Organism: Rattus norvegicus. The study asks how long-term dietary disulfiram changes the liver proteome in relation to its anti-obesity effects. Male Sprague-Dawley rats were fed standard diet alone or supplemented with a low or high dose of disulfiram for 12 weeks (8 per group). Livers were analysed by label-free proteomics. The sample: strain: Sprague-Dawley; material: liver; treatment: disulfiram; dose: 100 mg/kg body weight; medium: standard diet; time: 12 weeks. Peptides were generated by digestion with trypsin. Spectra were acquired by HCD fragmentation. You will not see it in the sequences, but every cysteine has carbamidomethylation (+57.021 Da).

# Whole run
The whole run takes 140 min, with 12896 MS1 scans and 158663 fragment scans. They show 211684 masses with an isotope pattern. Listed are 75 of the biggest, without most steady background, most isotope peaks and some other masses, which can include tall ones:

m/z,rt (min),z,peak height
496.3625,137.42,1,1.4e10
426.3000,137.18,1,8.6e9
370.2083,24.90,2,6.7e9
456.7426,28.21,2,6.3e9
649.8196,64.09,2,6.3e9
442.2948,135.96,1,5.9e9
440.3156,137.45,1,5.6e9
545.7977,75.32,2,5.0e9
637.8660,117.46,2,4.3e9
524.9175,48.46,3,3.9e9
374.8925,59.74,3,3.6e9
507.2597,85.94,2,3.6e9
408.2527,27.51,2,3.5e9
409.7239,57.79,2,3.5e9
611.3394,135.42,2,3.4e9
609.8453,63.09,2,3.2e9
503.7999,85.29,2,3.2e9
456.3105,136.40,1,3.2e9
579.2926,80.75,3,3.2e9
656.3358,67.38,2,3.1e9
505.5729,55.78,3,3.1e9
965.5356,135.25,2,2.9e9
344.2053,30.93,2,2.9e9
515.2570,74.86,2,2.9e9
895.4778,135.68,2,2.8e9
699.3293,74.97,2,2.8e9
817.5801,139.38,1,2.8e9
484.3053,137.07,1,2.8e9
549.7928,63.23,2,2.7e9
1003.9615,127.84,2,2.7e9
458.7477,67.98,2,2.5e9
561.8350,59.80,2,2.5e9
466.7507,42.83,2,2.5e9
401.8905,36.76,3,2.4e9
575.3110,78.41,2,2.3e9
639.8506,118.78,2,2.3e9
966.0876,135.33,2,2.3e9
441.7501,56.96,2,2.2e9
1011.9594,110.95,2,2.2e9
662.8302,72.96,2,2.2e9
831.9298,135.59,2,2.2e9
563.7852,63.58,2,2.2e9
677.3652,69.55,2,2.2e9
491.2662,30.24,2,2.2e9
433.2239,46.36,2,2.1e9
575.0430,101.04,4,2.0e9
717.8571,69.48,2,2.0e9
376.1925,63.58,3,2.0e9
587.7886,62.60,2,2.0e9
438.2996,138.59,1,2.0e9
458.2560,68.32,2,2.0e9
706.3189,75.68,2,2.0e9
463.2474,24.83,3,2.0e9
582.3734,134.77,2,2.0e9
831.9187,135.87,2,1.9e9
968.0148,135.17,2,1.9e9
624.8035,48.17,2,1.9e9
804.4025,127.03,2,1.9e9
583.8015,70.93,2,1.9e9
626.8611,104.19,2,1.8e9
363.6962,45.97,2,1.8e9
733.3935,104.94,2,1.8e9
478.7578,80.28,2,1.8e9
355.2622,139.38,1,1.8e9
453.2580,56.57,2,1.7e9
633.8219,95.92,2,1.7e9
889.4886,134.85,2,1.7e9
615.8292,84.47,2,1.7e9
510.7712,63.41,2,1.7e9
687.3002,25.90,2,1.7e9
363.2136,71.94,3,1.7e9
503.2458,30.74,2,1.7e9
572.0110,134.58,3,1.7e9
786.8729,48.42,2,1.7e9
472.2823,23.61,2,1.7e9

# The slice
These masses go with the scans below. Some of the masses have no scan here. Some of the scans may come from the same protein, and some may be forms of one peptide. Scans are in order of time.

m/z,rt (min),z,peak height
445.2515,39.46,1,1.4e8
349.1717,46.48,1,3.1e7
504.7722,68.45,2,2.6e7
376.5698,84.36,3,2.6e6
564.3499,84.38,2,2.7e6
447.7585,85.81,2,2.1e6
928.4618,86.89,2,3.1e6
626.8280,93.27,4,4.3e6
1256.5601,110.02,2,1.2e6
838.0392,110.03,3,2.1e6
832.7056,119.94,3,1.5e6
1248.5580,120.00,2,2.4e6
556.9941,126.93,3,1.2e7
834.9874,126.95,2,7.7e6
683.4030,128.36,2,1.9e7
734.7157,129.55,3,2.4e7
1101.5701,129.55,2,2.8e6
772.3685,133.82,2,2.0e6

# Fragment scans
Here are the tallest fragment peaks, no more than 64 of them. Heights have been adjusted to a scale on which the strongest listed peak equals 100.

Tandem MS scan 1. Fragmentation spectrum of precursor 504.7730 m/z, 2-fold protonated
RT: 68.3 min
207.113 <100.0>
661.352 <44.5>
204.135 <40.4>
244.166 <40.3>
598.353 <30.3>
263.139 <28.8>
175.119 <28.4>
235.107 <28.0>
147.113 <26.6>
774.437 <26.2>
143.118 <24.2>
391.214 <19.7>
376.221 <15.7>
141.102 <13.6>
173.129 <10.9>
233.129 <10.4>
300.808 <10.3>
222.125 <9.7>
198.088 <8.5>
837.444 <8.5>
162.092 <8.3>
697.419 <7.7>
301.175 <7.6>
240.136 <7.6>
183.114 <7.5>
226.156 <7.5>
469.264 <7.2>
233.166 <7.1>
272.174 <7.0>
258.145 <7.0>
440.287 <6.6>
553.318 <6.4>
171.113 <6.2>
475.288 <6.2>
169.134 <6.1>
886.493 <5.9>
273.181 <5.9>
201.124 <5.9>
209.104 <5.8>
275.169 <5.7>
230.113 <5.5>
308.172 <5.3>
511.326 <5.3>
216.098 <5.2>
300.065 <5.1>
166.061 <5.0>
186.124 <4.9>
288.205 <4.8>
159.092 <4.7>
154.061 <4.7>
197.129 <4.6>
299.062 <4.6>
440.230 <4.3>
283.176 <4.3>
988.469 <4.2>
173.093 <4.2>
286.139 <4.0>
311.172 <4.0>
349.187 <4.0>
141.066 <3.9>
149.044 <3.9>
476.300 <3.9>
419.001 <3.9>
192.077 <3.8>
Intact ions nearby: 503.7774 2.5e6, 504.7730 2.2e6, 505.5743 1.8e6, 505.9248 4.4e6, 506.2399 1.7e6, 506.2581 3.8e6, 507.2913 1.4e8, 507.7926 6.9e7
Likeliest peptide: SFIGEVTQK - 0.99
Ion assignments: 207.113 [a2], 661.352 [y6], 235.107 [b2], 147.113 [y1], 774.437 [y7], 376.221 [y3], 258.145 [y2-NH3], 475.288 [y4], 275.169 [y2], 286.139 [internal-GEV]

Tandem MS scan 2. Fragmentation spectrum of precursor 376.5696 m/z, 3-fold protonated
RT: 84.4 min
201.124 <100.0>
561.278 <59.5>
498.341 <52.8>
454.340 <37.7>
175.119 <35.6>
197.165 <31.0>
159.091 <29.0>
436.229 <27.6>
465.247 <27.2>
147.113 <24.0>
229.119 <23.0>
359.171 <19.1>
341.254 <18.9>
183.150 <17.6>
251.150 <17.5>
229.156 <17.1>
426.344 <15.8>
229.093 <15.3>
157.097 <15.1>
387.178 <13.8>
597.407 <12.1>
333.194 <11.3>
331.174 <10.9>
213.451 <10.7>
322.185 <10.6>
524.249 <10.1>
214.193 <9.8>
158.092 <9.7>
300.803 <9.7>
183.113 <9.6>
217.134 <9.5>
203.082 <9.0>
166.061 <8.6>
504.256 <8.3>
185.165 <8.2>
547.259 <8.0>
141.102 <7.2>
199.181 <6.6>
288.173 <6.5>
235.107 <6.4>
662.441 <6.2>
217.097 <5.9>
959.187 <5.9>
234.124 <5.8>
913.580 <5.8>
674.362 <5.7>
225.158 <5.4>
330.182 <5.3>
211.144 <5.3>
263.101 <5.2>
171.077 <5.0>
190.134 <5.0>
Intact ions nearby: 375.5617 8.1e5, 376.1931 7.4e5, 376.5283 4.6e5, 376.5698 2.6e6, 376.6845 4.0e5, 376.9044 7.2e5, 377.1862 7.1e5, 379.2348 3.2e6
Likeliest peptide: KIVILGGNWK - 0.99
Ion assignments: 561.278 [y5], 454.340 [b4], 159.091 [imm. W], 147.113 [y1], 341.254 [b3], 426.344 [a4], 229.093 [internal-GGN], 333.194 [y2], 214.193 [a2], 504.256 [y4], 674.362 [y6], 225.158 [b2-NH3]

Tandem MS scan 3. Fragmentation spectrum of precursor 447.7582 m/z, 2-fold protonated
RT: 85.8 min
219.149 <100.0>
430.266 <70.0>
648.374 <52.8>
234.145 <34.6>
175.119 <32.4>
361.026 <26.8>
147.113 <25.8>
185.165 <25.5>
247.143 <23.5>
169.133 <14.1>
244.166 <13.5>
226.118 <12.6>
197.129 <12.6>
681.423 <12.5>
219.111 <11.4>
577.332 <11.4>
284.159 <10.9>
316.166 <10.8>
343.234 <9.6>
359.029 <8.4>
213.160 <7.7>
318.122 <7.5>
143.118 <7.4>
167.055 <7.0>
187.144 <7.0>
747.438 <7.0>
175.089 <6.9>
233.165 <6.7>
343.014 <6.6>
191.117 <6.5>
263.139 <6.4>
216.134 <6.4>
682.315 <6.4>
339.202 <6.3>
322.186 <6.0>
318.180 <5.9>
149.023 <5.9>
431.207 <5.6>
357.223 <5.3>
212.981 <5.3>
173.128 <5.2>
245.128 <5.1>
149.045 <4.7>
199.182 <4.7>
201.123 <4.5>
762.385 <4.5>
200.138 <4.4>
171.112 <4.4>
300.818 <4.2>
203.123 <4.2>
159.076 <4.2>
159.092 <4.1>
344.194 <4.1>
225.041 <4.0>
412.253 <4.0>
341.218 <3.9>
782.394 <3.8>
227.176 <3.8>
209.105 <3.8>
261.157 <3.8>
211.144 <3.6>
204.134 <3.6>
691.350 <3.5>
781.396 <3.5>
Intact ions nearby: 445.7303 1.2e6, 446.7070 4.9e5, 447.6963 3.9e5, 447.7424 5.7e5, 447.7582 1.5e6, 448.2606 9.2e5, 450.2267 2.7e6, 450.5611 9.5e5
Likeliest peptide: FVAFPVSK - 0.99
Ion assignments: 219.149 [a2], 430.266 [y4], 648.374 [y6], 234.145 [y2], 147.113 [y1], 247.143 [b2], 169.133 [internal-PV-CO], 197.129 [internal-PV], 219.111 [internal-AF], 577.332 [y5], 284.159 [internal-PVS], 316.166 [internal-AFP], 143.118 [internal-VA-CO], 747.438 [y7], 191.117 [internal-AF-CO], 216.134 [y2-H2O], 318.180 [b3], 245.128 [internal-FP], 171.112 [internal-VA], 344.194 [internal-FPV], 412.253 [y4-H2O]

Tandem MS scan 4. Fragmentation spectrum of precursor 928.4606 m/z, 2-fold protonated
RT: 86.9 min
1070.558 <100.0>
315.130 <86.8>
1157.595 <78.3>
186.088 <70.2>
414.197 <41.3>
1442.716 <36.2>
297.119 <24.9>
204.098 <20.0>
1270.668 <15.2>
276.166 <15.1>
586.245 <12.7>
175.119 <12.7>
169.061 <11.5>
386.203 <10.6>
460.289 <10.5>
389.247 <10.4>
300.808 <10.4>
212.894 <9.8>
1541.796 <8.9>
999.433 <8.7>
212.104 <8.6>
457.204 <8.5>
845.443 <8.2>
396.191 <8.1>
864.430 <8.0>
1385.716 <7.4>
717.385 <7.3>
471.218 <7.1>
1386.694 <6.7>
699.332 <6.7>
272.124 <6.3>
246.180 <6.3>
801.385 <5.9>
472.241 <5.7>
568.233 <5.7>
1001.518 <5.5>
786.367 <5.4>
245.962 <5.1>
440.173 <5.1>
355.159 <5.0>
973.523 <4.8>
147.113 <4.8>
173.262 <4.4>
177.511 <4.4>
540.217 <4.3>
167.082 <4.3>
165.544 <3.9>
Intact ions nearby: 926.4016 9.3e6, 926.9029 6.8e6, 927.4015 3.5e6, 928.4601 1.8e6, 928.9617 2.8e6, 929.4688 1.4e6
Likeliest peptide: [Acetyl]-SGQVGDLSPQQQEALTR - 0.99
Ion assignments: 1070.558 [y9], 315.130 [b3], 1157.595 [y10], 186.088 [internal-GQ], 414.197 [b4], 1442.716 [y13], 297.119 [b3-H2O], 1270.668 [y11], 276.166 [y2], 586.245 [b6], 175.119 [y1], 169.061 [b2-H2O], 386.203 [a4], 460.289 [y4], 389.247 [y3], 1541.796 [y14], 457.204 [internal-QQEA], 845.443 [y7], 396.191 [b4-H2O], 1385.716 [y12], 717.385 [y6], 471.218 [b5], 699.332 [b7], 272.124 [internal-VGD], 568.233 [b6-H2O], 786.367 [b8], 973.523 [y8]

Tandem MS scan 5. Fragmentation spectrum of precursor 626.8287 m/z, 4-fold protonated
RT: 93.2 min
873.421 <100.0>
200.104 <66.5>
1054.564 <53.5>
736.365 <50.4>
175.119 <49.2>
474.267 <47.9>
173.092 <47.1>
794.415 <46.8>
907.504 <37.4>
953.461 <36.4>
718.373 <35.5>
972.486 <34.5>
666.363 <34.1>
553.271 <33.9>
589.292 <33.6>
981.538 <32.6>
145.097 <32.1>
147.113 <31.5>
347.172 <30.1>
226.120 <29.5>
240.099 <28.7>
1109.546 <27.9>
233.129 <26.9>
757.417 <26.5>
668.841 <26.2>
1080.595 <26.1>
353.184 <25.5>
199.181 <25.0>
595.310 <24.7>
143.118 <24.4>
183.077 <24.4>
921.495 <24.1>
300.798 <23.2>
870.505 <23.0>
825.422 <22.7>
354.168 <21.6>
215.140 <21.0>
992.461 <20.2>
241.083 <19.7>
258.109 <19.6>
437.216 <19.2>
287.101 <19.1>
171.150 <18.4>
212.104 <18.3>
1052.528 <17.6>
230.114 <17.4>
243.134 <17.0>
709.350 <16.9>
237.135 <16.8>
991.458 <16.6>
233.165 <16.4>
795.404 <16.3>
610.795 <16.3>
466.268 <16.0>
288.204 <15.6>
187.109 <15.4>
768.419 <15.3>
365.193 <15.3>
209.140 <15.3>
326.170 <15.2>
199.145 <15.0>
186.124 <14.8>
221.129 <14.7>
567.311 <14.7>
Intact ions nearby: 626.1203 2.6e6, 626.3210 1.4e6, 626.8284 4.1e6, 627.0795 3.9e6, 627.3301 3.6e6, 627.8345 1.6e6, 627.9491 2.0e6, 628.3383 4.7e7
Likeliest peptide: QEILENKDVVVQHVHFDGLER - 0.99
Ion assignments: 873.421 [y7], 736.365 [y6], 175.119 [y1], 474.267 [y4], 953.461 [b8-NH3], 718.373 [y12(2+)], 972.486 [y8], 589.292 [y5], 240.099 [b2-H2O], 1109.546 [y9], 668.841 [y11(2+)], 353.184 [b3-H2O], 595.310 [b5-H2O], 825.422 [y14(2+)], 354.168 [b3-NH3], 215.140 [internal-EI-CO], 241.083 [b2-NH3], 258.109 [b2], 437.216 [y7(2+)], 171.150 [internal-VV-CO], 1052.528 [b9-NH3], 230.114 [a2], 243.134 [internal-EI], 709.350 [b6-H2O], 237.135 [internal-HV], 610.795 [y10-NH3(2+)], 466.268 [b4-H2O], 365.193 [internal-VQH], 209.140 [internal-HV-CO], 199.145 [internal-VV]

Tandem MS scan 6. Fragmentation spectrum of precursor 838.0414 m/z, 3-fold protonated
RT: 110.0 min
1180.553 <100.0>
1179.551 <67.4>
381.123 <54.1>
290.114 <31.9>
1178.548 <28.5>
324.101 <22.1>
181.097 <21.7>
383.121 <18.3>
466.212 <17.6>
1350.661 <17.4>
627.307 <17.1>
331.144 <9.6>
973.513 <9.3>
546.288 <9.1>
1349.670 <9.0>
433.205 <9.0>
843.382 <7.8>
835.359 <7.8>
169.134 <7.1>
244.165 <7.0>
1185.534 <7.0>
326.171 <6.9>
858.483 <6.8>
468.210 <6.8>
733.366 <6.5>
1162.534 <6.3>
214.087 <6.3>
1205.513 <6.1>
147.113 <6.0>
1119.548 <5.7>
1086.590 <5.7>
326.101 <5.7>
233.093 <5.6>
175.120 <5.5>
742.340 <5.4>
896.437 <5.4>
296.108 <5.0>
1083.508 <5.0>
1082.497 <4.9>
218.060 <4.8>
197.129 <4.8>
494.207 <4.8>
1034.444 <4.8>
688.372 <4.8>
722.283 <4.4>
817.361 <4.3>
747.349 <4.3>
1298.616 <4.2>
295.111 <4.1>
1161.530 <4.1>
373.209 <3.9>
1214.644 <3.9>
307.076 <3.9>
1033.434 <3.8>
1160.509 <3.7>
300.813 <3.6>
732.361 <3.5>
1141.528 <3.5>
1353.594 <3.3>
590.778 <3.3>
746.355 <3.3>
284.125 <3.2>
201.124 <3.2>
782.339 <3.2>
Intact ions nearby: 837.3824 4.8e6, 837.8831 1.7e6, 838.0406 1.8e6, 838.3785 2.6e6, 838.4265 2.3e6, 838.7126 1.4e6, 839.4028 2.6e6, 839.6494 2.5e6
Likeliest peptide: FM[Oxidation]SPDQLPVEFGGTM[Oxidation]TDPDGNPK - 0.90
Ion assignments: 627.307 [y6], 843.382 [y8], 835.359 [b7], 244.165 [y2], 1205.513 [y12], 147.113 [y1], 742.340 [y7], 722.283 [b6], 817.361 [b7-H2O], 295.111 [b2], 782.339 [y15-NH3(2+)]

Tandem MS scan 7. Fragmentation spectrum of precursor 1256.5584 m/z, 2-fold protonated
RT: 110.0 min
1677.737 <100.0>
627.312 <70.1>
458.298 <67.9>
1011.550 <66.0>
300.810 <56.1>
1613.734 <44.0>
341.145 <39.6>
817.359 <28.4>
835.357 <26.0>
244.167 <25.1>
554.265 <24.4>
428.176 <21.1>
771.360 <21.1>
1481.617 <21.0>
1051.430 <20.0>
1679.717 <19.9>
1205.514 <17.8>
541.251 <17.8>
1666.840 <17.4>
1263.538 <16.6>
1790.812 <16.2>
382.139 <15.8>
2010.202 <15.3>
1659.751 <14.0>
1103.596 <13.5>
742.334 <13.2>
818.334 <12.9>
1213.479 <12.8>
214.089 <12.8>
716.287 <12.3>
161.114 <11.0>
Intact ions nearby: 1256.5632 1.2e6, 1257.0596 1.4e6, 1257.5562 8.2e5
Same neutral mass as scan 6, at another charge and at about the same time. Recurring here: scan 6's b7, y2, y6, y7 and y12.
Likeliest peptide: FM[Oxidation]SPDQLPVEFGGTM[Oxidation]TDPDGNPK - 0.90
Ion assignments: 1677.737 [y16], 627.312 [y6], 1613.734 [y16-CH4SO], 341.145 [internal-PDQ], 817.359 [b7-H2O], 835.357 [b7], 244.167 [y2], 428.176 [internal-SPDQ], 771.360 [b7-CH4SO], 1481.617 [y14], 1205.514 [y12], 1790.812 [y17], 382.139 [b3], 1659.751 [y16-H2O], 742.334 [y7], 818.334 [b7-NH3]

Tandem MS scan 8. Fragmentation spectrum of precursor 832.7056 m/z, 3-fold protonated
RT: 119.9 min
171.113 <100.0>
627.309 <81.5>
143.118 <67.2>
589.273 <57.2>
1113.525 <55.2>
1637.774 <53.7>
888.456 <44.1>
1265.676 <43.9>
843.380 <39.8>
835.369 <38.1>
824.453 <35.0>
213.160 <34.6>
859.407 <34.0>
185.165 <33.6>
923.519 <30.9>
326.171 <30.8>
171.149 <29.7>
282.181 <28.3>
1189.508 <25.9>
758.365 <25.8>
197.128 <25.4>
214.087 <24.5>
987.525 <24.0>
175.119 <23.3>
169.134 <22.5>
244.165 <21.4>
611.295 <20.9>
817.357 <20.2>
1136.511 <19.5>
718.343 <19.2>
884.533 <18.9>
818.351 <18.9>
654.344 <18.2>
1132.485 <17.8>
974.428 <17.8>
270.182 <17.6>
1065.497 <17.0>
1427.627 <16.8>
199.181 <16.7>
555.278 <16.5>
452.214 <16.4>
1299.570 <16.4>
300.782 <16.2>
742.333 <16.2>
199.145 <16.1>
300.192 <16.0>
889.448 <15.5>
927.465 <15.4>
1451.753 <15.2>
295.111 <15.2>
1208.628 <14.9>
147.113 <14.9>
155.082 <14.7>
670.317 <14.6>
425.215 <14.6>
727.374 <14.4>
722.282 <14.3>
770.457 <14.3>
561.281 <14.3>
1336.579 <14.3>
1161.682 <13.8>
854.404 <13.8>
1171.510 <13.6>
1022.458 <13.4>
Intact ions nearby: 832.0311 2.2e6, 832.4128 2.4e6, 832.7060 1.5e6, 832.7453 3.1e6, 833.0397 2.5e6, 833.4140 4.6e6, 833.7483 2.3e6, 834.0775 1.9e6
Against scan 7, this peptide measures about 16.01 Da lighter. Recurring here: that scan's b7, y2, y6 and y7. Shifted by that mass: scan 7's y12 to 1189.508.
Likeliest peptide: FM[Oxidation]SPDQLPVEFGGTMTDPDGNPK - 0.99
Ion assignments: 627.309 [y6], 843.380 [y8], 835.369 [b7], 326.171 [internal-PVE], 1189.508 [y12], 244.165 [y2], 817.357 [b7-H2O], 818.351 [b7-NH3], 1132.485 [y11], 974.428 [y9], 742.333 [y7], 295.111 [b2], 147.113 [y1], 722.282 [b6], 1336.579 [y13], 1171.510 [y12-H2O]
Likely also present: AVVPGPAEHPLQYNYTFWYSR, 3+, precursor 832.41. Ions: 171.113 [b2], 175.119 [y1], 270.182 [b3], 425.215 [y3], 611.295 [y4], 758.365 [y5], 859.407 [y6], 1136.511 [y8], 1299.570 [y9], 1427.627 [y10], 1637.774 [y12]

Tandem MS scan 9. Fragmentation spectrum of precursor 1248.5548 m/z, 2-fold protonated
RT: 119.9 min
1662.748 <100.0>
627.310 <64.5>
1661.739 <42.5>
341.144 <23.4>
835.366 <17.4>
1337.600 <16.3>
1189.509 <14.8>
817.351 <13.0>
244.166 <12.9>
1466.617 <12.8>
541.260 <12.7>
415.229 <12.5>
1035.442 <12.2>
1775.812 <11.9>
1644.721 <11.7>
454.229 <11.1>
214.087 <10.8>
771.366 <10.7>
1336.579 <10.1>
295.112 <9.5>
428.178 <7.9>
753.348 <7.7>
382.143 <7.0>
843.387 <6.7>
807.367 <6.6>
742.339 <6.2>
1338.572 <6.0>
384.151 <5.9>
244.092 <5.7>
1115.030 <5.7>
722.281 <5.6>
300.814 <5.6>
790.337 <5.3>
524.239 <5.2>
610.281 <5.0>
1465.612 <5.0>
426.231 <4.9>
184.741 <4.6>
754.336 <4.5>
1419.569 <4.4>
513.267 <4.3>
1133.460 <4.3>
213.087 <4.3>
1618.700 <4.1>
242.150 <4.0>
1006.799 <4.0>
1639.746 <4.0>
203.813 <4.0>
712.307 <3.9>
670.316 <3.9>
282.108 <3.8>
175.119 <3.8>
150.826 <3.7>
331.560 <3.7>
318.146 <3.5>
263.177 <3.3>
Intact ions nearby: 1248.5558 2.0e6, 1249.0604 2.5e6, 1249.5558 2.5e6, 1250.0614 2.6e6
The same neutral mass as scan 8, at another charge and at about the same time. The peaks in common include that scan's b6, b7, y2, y6, y7, y8, y12 and y13.
Likeliest peptide: FM[Oxidation]SPDQLPVEFGGTMTDPDGNPK - 0.99
Ion assignments: 627.310 [y6], 1661.739 [y16], 341.144 [internal-PDQ], 835.366 [b7], 1189.509 [y12], 817.351 [b7-H2O], 244.166 [y2], 415.229 [y4], 1644.721 [y16-NH3], 454.229 [internal-PDQL], 771.366 [b7-CH4SO], 1336.579 [y13], 295.112 [b2], 428.178 [internal-SPDQ], 382.143 [b3], 843.387 [y8], 807.367 [a7], 742.339 [y7], 384.151 [internal-PDGN], 244.092 [internal-DQ], 722.281 [b6], 610.281 [y6-NH3], 1465.612 [y14], 213.087 [internal-PD], 242.150 [internal-QL], 318.146 [b3-CH4SO]

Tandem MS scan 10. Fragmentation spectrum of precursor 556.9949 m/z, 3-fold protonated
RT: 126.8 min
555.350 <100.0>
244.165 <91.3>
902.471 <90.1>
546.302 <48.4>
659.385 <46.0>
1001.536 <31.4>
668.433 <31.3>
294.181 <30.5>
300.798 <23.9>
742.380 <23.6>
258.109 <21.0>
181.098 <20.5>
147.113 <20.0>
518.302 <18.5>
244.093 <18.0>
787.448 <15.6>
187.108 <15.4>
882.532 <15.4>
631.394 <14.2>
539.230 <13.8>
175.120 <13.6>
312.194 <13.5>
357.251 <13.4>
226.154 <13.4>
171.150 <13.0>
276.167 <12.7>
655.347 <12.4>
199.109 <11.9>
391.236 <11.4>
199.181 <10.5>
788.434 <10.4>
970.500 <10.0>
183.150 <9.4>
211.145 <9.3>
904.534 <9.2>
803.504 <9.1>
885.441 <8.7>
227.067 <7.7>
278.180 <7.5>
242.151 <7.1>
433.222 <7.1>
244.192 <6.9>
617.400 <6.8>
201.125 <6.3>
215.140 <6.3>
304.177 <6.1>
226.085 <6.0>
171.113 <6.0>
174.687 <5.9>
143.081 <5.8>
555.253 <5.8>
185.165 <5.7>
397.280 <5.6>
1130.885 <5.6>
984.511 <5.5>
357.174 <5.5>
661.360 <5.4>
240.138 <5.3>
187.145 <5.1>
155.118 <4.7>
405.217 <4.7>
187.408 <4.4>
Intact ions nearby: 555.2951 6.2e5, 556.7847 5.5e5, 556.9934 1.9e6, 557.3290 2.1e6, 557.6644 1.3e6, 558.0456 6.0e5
Likeliest peptide: FREILQDVLPTLPK - 0.99
Ion assignments: 555.350 [y5], 244.165 [y2], 902.471 [b7], 546.302 [b4], 659.385 [b5], 1001.536 [b8], 668.433 [y6], 294.181 [internal-LPT-H2O], 181.098 [internal-PT-H2O], 147.113 [y1], 244.093 [internal-QD], 787.448 [b6], 882.532 [y8], 631.394 [a5], 312.194 [internal-LPT], 357.251 [y3], 226.154 [y2-H2O], 199.109 [internal-PT], 183.150 [internal-LP-CO], 211.145 [internal-LP], 885.441 [b7-NH3], 278.180 [y5(2+)], 242.151 [internal-LQ], 433.222 [b3], 215.140 [internal-TL], 304.177 [b2], 171.113 [internal-PT-CO], 984.511 [b8-NH3], 357.174 [internal-LQD], 187.145 [internal-TL-CO]

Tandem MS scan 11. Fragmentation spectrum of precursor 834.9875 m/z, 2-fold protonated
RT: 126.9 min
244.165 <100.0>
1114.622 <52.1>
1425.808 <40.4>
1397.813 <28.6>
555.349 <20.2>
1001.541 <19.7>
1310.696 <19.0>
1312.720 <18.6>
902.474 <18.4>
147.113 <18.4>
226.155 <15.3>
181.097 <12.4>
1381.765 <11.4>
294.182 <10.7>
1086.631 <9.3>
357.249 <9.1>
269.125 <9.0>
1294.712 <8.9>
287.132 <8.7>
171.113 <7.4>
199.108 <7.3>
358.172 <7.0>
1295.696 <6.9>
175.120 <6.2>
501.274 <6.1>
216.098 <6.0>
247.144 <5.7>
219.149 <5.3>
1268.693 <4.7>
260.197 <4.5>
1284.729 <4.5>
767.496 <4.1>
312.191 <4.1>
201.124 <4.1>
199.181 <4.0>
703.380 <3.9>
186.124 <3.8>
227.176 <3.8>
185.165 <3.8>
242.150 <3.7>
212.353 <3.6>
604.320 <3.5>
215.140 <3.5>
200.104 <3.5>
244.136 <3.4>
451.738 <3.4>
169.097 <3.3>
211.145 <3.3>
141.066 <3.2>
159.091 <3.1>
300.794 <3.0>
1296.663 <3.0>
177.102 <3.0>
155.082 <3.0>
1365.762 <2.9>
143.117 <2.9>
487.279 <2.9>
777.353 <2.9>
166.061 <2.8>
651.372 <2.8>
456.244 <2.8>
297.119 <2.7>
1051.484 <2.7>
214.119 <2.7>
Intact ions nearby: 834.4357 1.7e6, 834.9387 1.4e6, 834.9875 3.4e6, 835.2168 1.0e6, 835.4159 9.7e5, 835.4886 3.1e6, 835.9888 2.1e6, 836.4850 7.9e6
The same neutral mass as scan 10, at another charge and at about the same time. The peaks in common include that scan's b7, b8, y1, y2, y3 and y5.
Likeliest peptide: FREILQDVLPTLPK - 0.90
Ion assignments: 244.165 [y2], 1114.622 [b9], 1425.808 [b12], 1397.813 [a12], 555.349 [y5], 1001.541 [b8], 1312.720 [b11], 902.474 [b7], 147.113 [y1], 226.155 [y2-H2O], 181.097 [internal-PT-H2O], 294.182 [internal-LPT-H2O], 1086.631 [a9], 357.249 [y3], 1294.712 [b11-H2O], 171.113 [internal-PT-CO], 199.108 [internal-PT], 1295.696 [b11-NH3], 501.274 [b8(2+)], 1284.729 [a11], 767.496 [y7], 312.191 [internal-LPT], 199.181 [internal-IL-CO], 227.176 [internal-IL], 242.150 [internal-LQ], 215.140 [internal-TL], 451.738 [b7(2+)], 211.145 [internal-LP], 456.244 [internal-LQDV]
Likely also present: ASQAPSSFQLLYDLK, 2+, precursor 834.44. Ions: 260.197 [y2], 287.132 [b3], 358.172 [b4], 651.372 [y5], 1310.696 [y11]

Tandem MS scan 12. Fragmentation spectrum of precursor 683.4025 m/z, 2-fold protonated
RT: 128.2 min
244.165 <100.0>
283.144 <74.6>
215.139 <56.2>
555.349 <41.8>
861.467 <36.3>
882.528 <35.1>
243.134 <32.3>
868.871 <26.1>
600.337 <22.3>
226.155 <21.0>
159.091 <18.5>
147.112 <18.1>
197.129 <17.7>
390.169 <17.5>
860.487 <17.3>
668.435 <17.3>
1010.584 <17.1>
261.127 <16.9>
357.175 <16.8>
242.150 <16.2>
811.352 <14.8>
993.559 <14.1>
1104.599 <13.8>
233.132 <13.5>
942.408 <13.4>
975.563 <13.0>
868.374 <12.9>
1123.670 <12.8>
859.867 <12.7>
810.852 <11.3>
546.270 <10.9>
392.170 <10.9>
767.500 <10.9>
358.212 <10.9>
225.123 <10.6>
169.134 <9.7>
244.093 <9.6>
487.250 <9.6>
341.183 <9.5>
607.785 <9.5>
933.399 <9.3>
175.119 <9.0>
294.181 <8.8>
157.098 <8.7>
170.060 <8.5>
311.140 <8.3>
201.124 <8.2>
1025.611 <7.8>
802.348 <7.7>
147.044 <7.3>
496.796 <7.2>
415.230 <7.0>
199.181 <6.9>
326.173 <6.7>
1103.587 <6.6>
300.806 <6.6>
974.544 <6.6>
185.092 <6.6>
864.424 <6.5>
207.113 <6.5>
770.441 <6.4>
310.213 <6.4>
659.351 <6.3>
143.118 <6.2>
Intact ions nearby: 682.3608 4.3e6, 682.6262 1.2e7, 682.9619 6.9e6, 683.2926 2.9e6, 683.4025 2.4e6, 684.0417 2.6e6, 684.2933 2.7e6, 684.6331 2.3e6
Compared with scan 11, this peptide measures about 303.17 Da lighter. The peaks in common include that scan's y1, y2, y5 and y7.
Likeliest peptide: EILQDVLPTLPK - 0.99
Ion assignments: 244.165 [y2], 215.139 [a2], 555.349 [y5], 882.528 [y8], 243.134 [b2], 226.155 [y2-H2O], 147.112 [y1], 668.435 [y6], 1010.584 [y9], 357.175 [internal-LQD], 993.559 [y9-NH3], 1123.670 [y10], 767.500 [y7], 225.123 [b2-H2O], 496.796 [y9-H2O(2+)], 310.213 [internal-VLP]

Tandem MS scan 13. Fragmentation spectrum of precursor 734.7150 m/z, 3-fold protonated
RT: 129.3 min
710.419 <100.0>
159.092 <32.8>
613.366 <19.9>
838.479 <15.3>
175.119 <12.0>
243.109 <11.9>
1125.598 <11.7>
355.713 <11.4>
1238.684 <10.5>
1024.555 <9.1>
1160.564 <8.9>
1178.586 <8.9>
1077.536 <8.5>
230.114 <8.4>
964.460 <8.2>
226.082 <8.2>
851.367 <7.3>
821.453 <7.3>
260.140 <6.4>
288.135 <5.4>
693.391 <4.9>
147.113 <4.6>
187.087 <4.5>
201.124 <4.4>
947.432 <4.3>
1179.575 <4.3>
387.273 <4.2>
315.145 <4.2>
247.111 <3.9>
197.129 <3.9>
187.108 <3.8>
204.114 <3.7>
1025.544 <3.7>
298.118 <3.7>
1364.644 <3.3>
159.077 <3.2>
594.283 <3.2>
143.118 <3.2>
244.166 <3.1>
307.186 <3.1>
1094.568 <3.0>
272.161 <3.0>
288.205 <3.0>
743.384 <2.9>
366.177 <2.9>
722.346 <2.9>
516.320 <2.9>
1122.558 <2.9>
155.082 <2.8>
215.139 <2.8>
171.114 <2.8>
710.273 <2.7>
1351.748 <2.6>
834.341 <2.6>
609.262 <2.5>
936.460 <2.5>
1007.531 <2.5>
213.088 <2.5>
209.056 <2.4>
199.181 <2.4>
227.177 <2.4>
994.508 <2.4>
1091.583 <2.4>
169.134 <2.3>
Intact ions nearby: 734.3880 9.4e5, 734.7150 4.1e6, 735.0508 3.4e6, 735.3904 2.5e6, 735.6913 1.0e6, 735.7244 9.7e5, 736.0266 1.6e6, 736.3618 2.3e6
Likeliest peptide: NQQDLDHILTWQPPEVIR - 0.99
Ion assignments: 710.419 [y6], 159.092 [imm. W], 613.366 [y5], 838.479 [y7], 175.119 [y1], 243.109 [b2], 1125.598 [y9], 355.713 [y6(2+)], 1238.684 [y10], 1024.555 [y8], 1160.564 [b10-H2O], 1178.586 [b10], 1077.536 [b9], 964.460 [b8], 226.082 [b2-NH3], 851.367 [b7], 821.453 [y7-NH3], 260.140 [internal-TW-CO], 288.135 [internal-TW], 693.391 [y6-NH3], 947.432 [b8-NH3], 387.273 [y3], 315.145 [internal-WQ], 197.129 [internal-LT-H2O], 1364.644 [b11], 307.186 [y5(2+)], 288.205 [y2], 366.177 [internal-LDH], 516.320 [y4], 215.139 [internal-LT], 1351.748 [y11], 834.341 [b7-NH3], 936.460 [a8], 1007.531 [y8-NH3], 199.181 [internal-IL-CO], 227.177 [internal-IL]

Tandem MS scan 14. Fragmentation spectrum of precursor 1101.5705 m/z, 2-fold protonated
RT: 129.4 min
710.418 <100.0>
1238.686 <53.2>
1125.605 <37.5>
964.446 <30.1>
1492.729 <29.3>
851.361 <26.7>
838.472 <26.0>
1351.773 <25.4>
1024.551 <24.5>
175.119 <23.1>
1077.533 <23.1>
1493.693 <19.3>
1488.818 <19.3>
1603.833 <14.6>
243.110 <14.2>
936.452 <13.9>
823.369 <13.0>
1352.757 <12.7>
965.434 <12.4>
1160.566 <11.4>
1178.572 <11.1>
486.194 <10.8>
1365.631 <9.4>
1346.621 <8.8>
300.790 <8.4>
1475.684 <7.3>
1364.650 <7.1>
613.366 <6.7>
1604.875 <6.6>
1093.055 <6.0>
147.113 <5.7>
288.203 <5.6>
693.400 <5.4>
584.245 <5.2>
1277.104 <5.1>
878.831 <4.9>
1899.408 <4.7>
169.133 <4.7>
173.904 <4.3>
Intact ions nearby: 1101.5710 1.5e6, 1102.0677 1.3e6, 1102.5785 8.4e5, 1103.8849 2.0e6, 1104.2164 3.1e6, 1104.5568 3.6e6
The same neutral mass as scan 13, in a different charge state and at about the same time. The peaks in common include scan 13's y2, y5, y6, y7, y8, y9, y10 and y11.
Likeliest peptide: NQQDLDHILTWQPPEVIR - 0.99
Ion assignments: 710.418 [y6], 1238.686 [y10], 1125.605 [y9], 964.446 [b8], 1492.729 [b12], 851.361 [b7], 838.472 [y7], 1351.773 [y11], 1024.551 [y8], 175.119 [y1], 1077.533 [b9], 1488.818 [y12], 243.110 [b2], 936.452 [a8], 823.369 [a7], 1160.566 [b10-H2O], 1178.572 [b10], 486.194 [b4], 1475.684 [b12-NH3], 1364.650 [b11], 613.366 [y5], 1093.055 [prec-NH3(2+)], 288.203 [y2], 693.400 [y6-NH3]

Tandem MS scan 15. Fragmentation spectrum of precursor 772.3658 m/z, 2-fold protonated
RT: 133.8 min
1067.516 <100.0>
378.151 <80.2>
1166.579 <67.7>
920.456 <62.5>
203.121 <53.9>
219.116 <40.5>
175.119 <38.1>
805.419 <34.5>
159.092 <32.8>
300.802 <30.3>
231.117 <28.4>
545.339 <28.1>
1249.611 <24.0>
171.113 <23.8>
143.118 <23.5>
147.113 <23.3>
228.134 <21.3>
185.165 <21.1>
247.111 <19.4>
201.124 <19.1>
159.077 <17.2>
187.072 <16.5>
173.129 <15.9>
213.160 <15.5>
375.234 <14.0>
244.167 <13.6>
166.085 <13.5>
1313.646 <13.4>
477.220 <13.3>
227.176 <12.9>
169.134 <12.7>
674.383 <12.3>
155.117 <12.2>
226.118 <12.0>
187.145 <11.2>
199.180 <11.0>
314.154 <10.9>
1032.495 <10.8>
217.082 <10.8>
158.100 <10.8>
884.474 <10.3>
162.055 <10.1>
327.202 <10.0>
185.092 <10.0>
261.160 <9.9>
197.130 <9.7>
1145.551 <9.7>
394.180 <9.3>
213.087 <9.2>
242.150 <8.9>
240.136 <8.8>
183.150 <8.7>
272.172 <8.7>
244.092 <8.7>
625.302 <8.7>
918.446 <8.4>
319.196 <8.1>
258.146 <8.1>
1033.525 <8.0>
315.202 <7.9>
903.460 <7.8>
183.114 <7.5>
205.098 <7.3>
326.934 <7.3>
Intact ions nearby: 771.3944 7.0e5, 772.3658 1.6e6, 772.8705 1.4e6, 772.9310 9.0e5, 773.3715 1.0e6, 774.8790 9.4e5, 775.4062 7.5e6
Likeliest peptide: MVM[Oxidation]VFDMEGLSLR - 0.50 or M[Oxidation]VMVFDMEGLSLR - 0.40
The peaks do not settle the modification site.
Ion assignments (first sequence): 1067.516 [y9], 378.151 [b3], 1166.579 [y10], 920.456 [y8], 203.121 [a2], 219.116 [internal-VM[Oxidation]-CO], 175.119 [y1], 805.419 [y7], 231.117 [b2], 545.339 [y5], 171.113 [internal-GL], 143.118 [internal-GL-CO], 247.111 [internal-VM[Oxidation]], 201.124 [internal-LS], 159.077 [internal-EG-CO], 187.072 [internal-EG], 173.129 [internal-LS-CO], 375.234 [y3], 477.220 [b4], 674.383 [y6], 314.154 [b3-CH4SO], 394.180 [internal-M[Oxidation]VF], 240.136 [internal-GLS-H2O], 258.146 [internal-GLS], 183.114 [internal-LS-H2O]

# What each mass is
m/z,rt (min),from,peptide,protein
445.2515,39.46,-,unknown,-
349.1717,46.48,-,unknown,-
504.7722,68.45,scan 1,SFIGEVTQK,Sec14l4
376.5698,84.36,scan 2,KIVILGGNWK,Sec14l4
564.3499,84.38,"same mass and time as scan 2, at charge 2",KIVILGGNWK,Sec14l4
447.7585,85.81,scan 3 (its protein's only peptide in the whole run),FVAFPVSK,Timd2 (rests on one peptide)
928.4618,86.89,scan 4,[Acetyl]-SGQVGDLSPQQQEALTR,Sec14l4
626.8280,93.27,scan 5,QEILENKDVVVQHVHFDGLER,Samm50
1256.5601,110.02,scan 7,FM[Oxidation]SPDQLPVEFGGTM[Oxidation]TDPDGNPK,Sec14l4
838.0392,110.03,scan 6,FM[Oxidation]SPDQLPVEFGGTM[Oxidation]TDPDGNPK,Sec14l4
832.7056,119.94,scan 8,FM[Oxidation]SPDQLPVEFGGTMTDPDGNPK,Sec14l4
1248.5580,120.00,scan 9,FM[Oxidation]SPDQLPVEFGGTMTDPDGNPK,Sec14l4
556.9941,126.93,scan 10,FREILQDVLPTLPK,Sec14l4
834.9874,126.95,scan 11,FREILQDVLPTLPK,Sec14l4
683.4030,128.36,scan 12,EILQDVLPTLPK,Sec14l4
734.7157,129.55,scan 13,NQQDLDHILTWQPPEVIR,Sec14l4
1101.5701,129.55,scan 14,NQQDLDHILTWQPPEVIR,Sec14l4
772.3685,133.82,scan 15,MVM[Oxidation]VFDMEGLSLR (site uncertain),Sec14l4

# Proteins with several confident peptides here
- Scans 1, 2, 4, 6, 7, 8, 9, 10, 11, 12, 13, 14 and 15: 8 peptides of SEC14-like lipid binding 4 (Sec14l4, D3ZUU8). These scans cover residues 2-32, 64-81, 149-161, 207-225 and 231-253 of its 412 residues.